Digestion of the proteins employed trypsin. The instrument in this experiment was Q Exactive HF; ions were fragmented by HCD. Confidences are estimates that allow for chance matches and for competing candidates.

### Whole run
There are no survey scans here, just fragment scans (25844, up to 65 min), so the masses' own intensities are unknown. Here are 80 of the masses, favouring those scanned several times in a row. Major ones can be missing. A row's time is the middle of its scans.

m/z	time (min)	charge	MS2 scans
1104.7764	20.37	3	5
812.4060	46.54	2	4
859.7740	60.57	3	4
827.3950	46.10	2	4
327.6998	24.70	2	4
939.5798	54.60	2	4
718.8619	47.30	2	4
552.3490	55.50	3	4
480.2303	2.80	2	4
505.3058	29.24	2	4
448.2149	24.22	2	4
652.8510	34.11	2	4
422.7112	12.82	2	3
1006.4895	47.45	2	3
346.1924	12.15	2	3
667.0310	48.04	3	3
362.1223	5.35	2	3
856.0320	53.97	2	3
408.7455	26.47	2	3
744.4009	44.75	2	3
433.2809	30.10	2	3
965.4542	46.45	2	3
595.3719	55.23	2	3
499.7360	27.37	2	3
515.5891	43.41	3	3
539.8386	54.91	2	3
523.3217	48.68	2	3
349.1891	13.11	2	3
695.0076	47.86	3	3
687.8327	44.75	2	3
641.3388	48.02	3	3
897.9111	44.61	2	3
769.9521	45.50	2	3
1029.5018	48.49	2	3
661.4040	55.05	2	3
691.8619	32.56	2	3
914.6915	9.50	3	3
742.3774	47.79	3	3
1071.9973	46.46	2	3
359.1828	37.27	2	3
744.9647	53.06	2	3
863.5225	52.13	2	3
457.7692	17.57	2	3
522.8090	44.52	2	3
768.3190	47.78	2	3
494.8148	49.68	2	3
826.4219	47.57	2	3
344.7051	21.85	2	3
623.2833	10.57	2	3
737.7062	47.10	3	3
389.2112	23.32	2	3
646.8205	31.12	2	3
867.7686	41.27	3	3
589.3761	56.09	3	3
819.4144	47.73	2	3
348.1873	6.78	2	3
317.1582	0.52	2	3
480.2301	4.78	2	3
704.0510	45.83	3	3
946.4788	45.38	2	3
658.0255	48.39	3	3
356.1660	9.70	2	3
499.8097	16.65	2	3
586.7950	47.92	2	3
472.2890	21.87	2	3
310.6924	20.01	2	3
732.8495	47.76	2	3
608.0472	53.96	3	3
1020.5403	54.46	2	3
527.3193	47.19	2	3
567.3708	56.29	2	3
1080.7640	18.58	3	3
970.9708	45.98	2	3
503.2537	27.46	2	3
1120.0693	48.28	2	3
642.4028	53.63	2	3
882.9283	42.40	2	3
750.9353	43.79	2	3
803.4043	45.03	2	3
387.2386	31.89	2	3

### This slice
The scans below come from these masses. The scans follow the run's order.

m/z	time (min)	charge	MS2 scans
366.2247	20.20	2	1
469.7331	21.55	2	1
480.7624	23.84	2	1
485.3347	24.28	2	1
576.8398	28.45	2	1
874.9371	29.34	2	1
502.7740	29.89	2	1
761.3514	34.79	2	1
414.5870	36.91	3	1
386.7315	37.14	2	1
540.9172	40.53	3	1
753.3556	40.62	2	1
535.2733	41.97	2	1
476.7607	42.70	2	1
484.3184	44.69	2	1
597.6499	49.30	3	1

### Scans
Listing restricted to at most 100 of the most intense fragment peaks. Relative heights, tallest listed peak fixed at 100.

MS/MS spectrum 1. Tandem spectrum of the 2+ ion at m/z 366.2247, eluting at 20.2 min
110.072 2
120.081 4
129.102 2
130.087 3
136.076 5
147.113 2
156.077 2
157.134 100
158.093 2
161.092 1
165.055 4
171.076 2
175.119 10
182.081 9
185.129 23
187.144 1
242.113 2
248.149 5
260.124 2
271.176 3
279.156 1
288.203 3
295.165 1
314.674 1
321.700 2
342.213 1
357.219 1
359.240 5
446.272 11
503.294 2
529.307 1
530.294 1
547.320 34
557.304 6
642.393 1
Assignments:
ion	m/z
y1	175.119
y2	288.203
y3	359.240
y4	446.272
y5	547.320
b2	185.129
y1-NH3	158.093
y2-NH3	271.176
y3-NH3	342.213
y5-H2O	529.307
y5-NH3	530.294
y6-H2O	642.393
y6-H2O²⁺	321.700
a2	157.134
precursor-H2O²⁺	357.219
internal TSA-H2O	242.113
internal TSA	260.124
Proposed sequence: ALTSALR [confident]

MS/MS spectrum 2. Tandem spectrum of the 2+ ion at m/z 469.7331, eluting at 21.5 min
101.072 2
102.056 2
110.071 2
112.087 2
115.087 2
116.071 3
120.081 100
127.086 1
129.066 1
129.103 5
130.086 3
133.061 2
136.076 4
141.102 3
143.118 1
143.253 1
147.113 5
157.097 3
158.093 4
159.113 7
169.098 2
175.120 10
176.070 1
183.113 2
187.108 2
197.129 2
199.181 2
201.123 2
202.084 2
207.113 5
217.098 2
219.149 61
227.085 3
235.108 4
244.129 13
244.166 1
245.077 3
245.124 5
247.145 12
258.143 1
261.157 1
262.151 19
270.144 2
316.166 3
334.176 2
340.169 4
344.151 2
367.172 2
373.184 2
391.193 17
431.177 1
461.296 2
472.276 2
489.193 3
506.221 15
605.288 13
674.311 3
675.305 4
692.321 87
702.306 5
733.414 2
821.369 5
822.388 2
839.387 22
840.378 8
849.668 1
Assignments:
ion	m/z
y1	175.120
y2	262.151
y3	391.193
y4	506.221
y5	605.288
y6	692.321
y7	839.387
b2	247.145
b3	334.176
y1-NH3	158.093
y2-NH3	245.124
y3-H2O	373.184
y4-NH3	489.193
y6-H2O	674.311
b3-H2O	316.166
a2	219.149
internal SV-CO	159.113
internal SV-H2O	169.098
internal SV	187.108
internal FS-CO	207.113
internal FS-H2O	217.098
internal FS	235.108
internal DE	245.077
internal SVDE	431.177
immonium E	102.056
immonium R-NH3	112.087
immonium F	120.081
Proposed sequence: VFSVDESR [confident]

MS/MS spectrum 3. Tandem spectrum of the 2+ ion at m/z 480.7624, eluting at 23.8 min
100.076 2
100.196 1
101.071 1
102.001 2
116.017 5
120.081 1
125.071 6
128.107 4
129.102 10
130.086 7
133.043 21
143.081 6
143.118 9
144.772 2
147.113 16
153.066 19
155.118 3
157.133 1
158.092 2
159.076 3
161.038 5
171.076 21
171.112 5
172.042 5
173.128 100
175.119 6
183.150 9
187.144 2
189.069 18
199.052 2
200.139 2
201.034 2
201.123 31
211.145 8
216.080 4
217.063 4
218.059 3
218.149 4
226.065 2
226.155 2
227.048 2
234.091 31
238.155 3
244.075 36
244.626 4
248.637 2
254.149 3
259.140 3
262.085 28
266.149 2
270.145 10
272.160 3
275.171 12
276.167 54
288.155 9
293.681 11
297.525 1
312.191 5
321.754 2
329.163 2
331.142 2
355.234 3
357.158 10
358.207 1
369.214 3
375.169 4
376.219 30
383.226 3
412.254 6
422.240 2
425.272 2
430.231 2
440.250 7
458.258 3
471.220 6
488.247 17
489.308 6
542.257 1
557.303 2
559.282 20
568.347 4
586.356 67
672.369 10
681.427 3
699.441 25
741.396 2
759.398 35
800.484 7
Assignments:
ion	m/z
y1	147.113
y2	218.149
y3	275.171
y4	376.219
y5	489.308
y6	586.356
y6²⁺	293.681
y7	699.441
y8	800.484
b2	262.085
b3	375.169
y1-H2O	129.102
y1-NH3	130.086
y2-H2O	200.139
y2-NH3	201.123
y4-H2O	358.207
y6-H2O	568.347
y7-H2O	681.427
b2-H2O	244.075
b3-H2O	357.158
a1	133.043
a2	234.091
internal TG	159.076
internal LP-CO	183.150
internal LP	211.145
internal LTG-H2O	254.149
internal LTG	272.160
internal TLP	312.191
internal PLTG	369.214
internal PLTGA	440.250
Proposed sequence: C[Carbamidomethyl]TLPLTGAK [confident]

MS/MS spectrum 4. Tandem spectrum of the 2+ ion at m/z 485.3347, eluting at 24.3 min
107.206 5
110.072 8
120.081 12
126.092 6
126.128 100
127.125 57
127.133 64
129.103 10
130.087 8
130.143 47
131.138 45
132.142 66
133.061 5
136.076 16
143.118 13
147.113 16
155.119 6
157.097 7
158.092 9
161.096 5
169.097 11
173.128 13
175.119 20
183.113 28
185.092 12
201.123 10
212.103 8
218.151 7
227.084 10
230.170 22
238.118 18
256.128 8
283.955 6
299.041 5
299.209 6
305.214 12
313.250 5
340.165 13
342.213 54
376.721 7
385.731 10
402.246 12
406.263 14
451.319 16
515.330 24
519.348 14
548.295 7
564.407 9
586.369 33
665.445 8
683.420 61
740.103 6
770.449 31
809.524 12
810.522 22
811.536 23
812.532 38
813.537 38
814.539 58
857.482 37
Assignments: none
Proposed sequence: no confident match

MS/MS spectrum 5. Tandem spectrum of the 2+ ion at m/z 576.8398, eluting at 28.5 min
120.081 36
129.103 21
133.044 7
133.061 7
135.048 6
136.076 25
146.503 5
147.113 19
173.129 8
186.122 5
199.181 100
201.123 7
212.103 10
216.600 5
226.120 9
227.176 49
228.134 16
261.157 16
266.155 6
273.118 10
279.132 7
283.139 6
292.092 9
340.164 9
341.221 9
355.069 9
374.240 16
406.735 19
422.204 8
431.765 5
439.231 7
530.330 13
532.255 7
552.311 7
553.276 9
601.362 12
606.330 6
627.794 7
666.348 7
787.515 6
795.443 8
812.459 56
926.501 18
Assignments:
ion	m/z
y1	147.113
y2	261.157
y3	374.240
y5	530.330
y6	601.362
y8	812.459
y8²⁺	406.735
y9	926.501
b2	227.176
b3	341.221
b5	552.311
y1-H2O	129.103
y8-NH3	795.443
b6-NH3	606.330
a2	199.181
internal NP	212.103
internal LN	228.134
internal PNA	283.139
internal PNAG	340.164
internal LNPN	439.231
Proposed sequence: LLNPNAGVLNK [confident]

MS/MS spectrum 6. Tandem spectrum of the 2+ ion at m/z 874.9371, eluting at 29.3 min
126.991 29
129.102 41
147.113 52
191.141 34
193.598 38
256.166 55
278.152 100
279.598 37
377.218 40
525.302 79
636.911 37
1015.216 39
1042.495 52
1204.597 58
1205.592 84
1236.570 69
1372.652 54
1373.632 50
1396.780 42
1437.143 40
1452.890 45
Assignments:
ion	m/z
y1	147.113
y2	278.152
y3	377.218
y10	1042.495
y12	1236.570
b3	256.166
b15	1372.652
a2	129.102
Proposed sequence: GVVASVGHSGASYEAVMK [fairly confident]

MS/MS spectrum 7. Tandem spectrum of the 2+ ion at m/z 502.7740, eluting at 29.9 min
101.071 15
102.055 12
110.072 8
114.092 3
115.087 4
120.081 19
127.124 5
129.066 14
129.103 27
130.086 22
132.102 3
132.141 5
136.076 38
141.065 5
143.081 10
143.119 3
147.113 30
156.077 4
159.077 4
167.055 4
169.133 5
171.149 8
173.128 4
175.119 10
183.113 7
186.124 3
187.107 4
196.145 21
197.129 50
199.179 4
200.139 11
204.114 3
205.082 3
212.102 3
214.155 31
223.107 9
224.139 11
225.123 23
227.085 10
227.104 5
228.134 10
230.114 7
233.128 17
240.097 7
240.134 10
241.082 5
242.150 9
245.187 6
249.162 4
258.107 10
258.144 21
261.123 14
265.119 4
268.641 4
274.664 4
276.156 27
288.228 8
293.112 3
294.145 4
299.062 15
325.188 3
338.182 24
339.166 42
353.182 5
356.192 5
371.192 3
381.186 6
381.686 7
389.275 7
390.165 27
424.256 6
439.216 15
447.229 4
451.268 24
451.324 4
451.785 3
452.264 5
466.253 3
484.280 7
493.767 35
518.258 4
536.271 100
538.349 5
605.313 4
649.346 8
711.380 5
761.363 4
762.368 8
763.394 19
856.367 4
Assignments:
ion	m/z
y1	147.113
y2	276.156
y3	439.216
y4	536.271
y4²⁺	268.641
y6	763.394
b2	242.150
b3	356.192
y1-H2O	129.103
y1-NH3	130.086
y2-H2O	258.144
y4-H2O	518.258
b2-H2O	224.139
b2-NH3	225.123
b3-H2O	338.182
b3-NH3	339.166
b4-H2O	451.268
b6-H2O	711.380
a1	101.071
a2	214.155
precursor-H2O²⁺	493.767
internal LN-CO	200.139
internal LN	228.134
internal PY-CO	233.128
internal PY	261.123
internal YE-CO	265.119
internal YE	293.112
internal NIP	325.188
internal PYE	390.165
immonium E	102.055
immonium Y	136.076
Proposed sequence: QLNIPYEK [confident]

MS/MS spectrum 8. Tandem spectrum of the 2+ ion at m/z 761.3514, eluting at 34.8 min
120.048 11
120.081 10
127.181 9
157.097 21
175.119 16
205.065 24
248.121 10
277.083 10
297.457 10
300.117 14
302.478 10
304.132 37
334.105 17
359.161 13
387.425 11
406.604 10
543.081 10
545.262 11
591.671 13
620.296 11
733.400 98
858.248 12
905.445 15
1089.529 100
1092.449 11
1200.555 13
Assignments:
ion	m/z
y1	175.119
y6	733.400
y8	905.445
y10	1089.529
y10²⁺	545.262
b2	157.097
b3	304.132
y11-H2O	1200.555
internal GM[Oxidation]	205.065
internal M[Oxidation]E	277.083
internal GM[Oxidation]E	334.105
immonium F	120.081
Proposed sequence: VGM[Oxidation]EPSGDPFNSIR [fairly confident]

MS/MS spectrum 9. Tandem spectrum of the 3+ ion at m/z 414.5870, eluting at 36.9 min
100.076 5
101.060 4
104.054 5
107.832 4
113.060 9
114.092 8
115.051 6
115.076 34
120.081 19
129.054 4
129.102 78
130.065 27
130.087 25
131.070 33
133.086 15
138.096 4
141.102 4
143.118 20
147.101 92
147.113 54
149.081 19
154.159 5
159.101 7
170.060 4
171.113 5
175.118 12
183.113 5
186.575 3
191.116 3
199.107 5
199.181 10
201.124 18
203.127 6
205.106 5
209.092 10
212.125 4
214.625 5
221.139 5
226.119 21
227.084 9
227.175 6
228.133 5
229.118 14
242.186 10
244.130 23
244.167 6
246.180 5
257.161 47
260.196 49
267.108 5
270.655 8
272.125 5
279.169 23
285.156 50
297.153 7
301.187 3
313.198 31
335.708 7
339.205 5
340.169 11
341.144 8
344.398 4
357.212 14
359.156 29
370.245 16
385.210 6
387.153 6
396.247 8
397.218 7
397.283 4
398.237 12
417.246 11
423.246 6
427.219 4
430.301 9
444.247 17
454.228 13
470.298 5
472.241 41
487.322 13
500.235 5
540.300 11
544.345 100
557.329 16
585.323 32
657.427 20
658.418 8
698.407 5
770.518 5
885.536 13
Assignments:
ion	m/z
y1	147.113
y2	260.196
y4	430.301
y5	487.322
y5²⁺	244.167
y6	544.345
y7	657.427
y8	770.518
y9	885.536
b2	229.118
b3	357.212
b4	472.241
b5	585.323
b6	698.407
y1-H2O	129.102
y1-NH3	130.087
y2-H2O	242.186
y5-NH3	470.298
b3-H2O	339.205
b4-H2O	454.228
a2	201.124
a4	444.247
a5	557.329
internal LGG	228.133
internal LGGG	285.156
internal DKD	359.156
Proposed sequence: IDKDILGGGIIK [confident]

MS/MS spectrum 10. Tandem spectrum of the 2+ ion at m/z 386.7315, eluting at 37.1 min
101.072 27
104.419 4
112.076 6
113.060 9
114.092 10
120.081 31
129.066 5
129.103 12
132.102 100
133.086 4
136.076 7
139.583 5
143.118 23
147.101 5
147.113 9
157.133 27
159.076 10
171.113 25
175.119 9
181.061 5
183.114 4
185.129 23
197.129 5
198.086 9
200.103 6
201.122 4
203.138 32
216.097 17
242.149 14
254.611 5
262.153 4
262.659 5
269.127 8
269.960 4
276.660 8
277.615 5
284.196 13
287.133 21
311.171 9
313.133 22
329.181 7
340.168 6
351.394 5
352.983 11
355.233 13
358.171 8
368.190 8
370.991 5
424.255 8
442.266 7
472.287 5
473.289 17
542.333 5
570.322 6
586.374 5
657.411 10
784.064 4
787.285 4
Assignments:
ion	m/z
y1	132.102
y2	203.138
b2	171.113
b3	284.196
b4	355.233
b5	442.266
b6	570.322
y1-H2O	114.092
y2-H2O	185.129
b5-H2O	424.255
a2	143.118
internal GIA	242.149
internal ASQ	287.133
internal GIAS	329.181
internal ASQA	358.171
immonium Q	101.072
Proposed sequence: IGIASQAL [confident]

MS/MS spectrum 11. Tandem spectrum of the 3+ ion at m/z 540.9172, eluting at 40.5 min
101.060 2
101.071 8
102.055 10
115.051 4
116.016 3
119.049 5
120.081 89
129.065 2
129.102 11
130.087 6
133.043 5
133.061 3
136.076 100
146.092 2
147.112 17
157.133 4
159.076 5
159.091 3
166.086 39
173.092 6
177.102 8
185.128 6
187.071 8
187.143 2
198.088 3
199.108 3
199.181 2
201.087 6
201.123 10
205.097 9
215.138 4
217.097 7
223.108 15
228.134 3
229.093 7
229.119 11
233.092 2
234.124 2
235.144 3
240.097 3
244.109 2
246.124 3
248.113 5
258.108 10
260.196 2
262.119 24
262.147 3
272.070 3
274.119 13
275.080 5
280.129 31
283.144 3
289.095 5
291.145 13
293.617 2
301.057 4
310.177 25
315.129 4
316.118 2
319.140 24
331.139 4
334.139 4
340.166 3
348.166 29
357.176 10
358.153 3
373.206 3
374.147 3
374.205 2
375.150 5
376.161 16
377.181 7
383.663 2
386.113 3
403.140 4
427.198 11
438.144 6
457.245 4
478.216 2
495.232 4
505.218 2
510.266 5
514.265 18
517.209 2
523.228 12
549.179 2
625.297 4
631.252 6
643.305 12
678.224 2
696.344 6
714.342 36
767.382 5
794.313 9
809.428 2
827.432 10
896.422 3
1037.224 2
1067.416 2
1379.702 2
Assignments:
ion	m/z
y1	147.112
y2	310.177
y3	457.245
y4	514.265
y5	643.305
y6	714.342
y7	827.432
b2	229.119
b3	357.176
b4	517.209
b5	631.252
b6	794.313
y1-H2O	129.102
y1-NH3	130.087
y5-H2O	625.297
y6-H2O	696.344
y7-H2O	809.428
a2	201.123
internal LA-CO	157.133
internal EG-CO	159.076
internal AE-CO	173.092
internal GF-CO	177.102
internal LA	185.128
internal EG	187.071
internal AE	201.087
internal GF	205.097
internal EQ-H2O	240.097
internal EQ	258.108
internal C[Carbamidomethyl]N	275.080
internal QC[Carbamidomethyl]	289.095
internal EGF	334.139
internal QC[Carbamidomethyl]N	403.140
internal C[Carbamidomethyl]NY	438.144
immonium Q	101.071
immonium E	102.055
immonium F	120.081
immonium C(cam)	133.043
immonium Y	136.076
Proposed sequence: VEQC[Carbamidomethyl]NYLAEGFYK [confident]

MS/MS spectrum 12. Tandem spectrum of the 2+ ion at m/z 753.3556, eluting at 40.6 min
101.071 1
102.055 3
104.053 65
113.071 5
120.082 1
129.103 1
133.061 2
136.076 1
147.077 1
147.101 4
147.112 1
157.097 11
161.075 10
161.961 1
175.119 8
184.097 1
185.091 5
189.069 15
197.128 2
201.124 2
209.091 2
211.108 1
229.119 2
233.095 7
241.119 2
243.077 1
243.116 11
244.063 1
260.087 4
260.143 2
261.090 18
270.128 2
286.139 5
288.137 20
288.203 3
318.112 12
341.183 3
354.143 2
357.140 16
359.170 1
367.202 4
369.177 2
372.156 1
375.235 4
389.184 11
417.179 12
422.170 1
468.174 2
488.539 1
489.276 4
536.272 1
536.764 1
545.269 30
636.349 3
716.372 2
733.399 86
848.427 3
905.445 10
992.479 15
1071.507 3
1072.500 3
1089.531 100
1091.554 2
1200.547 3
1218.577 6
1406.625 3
Compared with scan 8, the neutral mass is about 15.99 Da lighter. The peaks in common include scan 8's b2, y1, y6, y8, y10 and y10²⁺. Moved by the same mass: that scan's b3 to 288.137.
Assignments:
ion	m/z
y1	175.119
y2	288.203
y3	375.235
y4	489.276
y5	636.349
y6	733.399
y7	848.427
y8	905.445
y9	992.479
y10	1089.531
y10²⁺	545.269
y11	1218.577
y13	1406.625
b2	157.097
b3	288.137
b4	417.179
y6-NH3	716.372
y10-NH3	1072.500
b3-H2O	270.128
a2	129.103
a3	260.143
a4	389.184
internal GM-CO	161.075
internal PS	185.091
internal GM	189.069
internal SI	201.124
internal ME-CO	233.095
internal ME-H2O	243.077
internal SGD	260.087
internal ME	261.090
internal GME	318.112
internal PSGD	357.140
internal PFN	359.170
immonium E	102.055
immonium M	104.053
immonium F	120.082
Proposed sequence: VGMEPSGDPFNSIR [confident]

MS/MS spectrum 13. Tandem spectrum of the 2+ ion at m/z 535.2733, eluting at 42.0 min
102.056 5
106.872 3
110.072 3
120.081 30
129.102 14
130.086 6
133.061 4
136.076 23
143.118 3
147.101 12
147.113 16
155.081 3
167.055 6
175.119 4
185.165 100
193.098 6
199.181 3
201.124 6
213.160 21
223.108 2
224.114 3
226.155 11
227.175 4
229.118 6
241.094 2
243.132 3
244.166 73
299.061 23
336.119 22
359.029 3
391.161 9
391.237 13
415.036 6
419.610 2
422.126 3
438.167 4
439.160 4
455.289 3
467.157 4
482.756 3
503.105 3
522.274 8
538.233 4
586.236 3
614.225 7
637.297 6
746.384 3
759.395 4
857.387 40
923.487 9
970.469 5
Assignments:
ion	m/z
y1	147.113
y2	244.166
y3	391.237
y4	522.274
y5	637.297
y7	857.387
y8	970.469
b2	213.160
y1-H2O	129.102
y1-NH3	130.086
y2-H2O	226.155
a2	185.165
internal GYD	336.119
internal GYDM	467.157
immonium F	120.081
immonium Y	136.076
Proposed sequence: VIGYDMFPK [confident]

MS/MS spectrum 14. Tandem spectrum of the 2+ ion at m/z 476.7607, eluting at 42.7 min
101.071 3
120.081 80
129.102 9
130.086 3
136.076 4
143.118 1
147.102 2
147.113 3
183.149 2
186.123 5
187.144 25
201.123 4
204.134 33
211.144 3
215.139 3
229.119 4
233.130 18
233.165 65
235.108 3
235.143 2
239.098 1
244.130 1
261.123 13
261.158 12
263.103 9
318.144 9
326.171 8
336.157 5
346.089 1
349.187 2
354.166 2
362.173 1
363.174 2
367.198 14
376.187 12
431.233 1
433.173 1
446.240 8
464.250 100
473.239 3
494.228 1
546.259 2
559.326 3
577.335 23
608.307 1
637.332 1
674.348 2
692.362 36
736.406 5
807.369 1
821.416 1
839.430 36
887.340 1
Assignments:
ion	m/z
y1	147.113
y2	204.134
y3	367.198
y4	464.250
y5	577.335
y6	692.362
y7	839.430
b2	261.158
b3	376.187
y1-H2O	129.102
y1-NH3	130.086
y2-H2O	186.123
y3-H2O	349.187
y4-H2O	446.240
y6-H2O	674.348
y7-H2O	821.416
a2	233.165
internal LP-CO	183.149
internal DL-CO	201.123
internal LP	211.144
internal DL	229.119
internal PY-CO	233.130
internal FD-CO	235.108
internal PY	261.123
internal FD	263.103
internal PYG	318.144
internal DLP	326.171
internal LPYG	431.233
internal FDLP	473.239
immonium F	120.081
immonium Y	136.076
Proposed sequence: IFDLPYGK [confident]

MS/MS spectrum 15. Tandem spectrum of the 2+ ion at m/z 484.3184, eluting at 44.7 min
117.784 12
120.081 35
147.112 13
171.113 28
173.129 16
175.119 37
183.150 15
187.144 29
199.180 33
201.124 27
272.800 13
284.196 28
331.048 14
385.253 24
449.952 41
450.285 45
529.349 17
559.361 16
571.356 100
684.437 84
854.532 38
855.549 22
Assignments:
ion	m/z
y1	175.119
y3	385.253
y5	571.356
y6	684.437
y8	854.532
b2	171.113
b3	284.196
internal IS-CO	173.129
internal IS	201.124
Proposed sequence: LGIISVPLR [confident]

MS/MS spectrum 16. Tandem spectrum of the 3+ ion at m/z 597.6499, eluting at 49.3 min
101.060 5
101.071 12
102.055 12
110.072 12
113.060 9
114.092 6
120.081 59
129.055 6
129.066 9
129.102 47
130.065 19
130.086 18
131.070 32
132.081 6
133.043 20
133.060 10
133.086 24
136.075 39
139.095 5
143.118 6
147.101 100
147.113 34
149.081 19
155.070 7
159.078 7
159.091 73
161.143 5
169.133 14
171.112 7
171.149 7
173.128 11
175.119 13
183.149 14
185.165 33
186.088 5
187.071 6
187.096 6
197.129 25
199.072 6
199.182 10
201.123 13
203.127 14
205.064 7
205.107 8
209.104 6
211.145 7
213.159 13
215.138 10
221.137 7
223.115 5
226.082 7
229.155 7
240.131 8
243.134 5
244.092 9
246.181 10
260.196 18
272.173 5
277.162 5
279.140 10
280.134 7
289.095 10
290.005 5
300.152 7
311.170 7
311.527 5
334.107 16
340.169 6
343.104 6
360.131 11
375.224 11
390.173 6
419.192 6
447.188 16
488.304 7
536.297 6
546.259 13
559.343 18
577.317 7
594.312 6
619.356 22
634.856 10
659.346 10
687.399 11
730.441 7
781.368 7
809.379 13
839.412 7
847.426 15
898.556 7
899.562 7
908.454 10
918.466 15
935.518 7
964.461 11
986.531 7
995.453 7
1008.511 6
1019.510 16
Assignments:
ion	m/z
y1	147.113
y2	260.196
y3	375.224
y4	488.304
y5	559.343
y6	687.399
y7	847.426
y8	918.466
y9	1019.510
b2	213.159
b5	546.259
b6	659.346
y1-H2O	129.102
y1-NH3	130.086
y14-NH3²⁺	781.368
a2	185.165
immonium Q	101.071
immonium E	102.055
immonium C(cam)	133.043
Proposed sequence: VIGM[Oxidation]ELITAC[Carbamidomethyl]QAIDLK [confident]

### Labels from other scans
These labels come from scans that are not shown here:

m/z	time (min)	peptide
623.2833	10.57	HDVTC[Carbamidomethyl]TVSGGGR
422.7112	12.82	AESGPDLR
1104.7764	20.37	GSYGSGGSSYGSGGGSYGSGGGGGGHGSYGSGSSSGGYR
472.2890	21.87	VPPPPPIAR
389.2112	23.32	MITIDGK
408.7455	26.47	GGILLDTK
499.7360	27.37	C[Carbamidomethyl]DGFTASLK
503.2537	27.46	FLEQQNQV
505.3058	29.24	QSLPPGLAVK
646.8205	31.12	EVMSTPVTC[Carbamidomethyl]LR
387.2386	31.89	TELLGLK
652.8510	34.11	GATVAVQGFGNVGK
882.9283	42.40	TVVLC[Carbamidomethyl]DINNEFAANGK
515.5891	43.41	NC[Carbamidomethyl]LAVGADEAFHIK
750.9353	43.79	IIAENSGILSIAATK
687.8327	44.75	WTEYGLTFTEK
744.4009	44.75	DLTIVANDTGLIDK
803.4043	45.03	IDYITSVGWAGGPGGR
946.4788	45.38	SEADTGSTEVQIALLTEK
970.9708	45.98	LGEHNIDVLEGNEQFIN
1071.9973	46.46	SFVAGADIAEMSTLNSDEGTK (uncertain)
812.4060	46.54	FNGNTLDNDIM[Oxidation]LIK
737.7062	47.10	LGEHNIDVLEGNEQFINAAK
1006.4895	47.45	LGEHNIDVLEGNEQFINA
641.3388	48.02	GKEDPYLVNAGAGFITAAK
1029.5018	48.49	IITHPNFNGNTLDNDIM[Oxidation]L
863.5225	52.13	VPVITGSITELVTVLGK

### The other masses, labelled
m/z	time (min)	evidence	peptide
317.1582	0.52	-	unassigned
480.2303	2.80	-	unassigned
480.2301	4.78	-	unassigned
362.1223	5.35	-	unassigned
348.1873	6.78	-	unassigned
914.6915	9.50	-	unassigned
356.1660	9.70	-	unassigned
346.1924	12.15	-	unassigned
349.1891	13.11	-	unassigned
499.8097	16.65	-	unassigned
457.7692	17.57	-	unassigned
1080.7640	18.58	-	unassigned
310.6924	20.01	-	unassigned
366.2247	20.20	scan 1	ALTSALR
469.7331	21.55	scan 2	VFSVDESR
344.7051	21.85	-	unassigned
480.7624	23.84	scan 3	C[Carbamidomethyl]TLPLTGAK
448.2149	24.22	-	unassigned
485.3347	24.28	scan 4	unassigned
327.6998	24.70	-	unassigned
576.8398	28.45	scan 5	LLNPNAGVLNK
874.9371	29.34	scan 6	GVVASVGHSGASYEAVMK
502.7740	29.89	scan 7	QLNIPYEK
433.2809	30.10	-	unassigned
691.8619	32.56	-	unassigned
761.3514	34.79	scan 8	VGM[Oxidation]EPSGDPFNSIR
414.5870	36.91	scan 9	IDKDILGGGIIK
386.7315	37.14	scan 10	IGIASQAL
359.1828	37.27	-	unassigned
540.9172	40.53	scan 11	VEQC[Carbamidomethyl]NYLAEGFYK
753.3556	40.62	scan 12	VGMEPSGDPFNSIR
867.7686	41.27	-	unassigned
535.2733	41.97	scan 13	VIGYDMFPK
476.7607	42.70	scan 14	IFDLPYGK
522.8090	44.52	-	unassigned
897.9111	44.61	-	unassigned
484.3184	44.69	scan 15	LGIISVPLR
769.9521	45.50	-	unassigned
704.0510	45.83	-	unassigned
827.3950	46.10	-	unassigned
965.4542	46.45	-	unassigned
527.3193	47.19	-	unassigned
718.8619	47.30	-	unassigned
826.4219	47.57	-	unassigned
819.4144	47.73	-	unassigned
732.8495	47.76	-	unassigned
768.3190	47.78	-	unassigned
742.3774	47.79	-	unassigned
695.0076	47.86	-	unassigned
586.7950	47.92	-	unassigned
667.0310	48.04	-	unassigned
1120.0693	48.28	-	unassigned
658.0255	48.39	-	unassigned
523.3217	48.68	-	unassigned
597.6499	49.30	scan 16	VIGM[Oxidation]ELITAC[Carbamidomethyl]QAIDLK
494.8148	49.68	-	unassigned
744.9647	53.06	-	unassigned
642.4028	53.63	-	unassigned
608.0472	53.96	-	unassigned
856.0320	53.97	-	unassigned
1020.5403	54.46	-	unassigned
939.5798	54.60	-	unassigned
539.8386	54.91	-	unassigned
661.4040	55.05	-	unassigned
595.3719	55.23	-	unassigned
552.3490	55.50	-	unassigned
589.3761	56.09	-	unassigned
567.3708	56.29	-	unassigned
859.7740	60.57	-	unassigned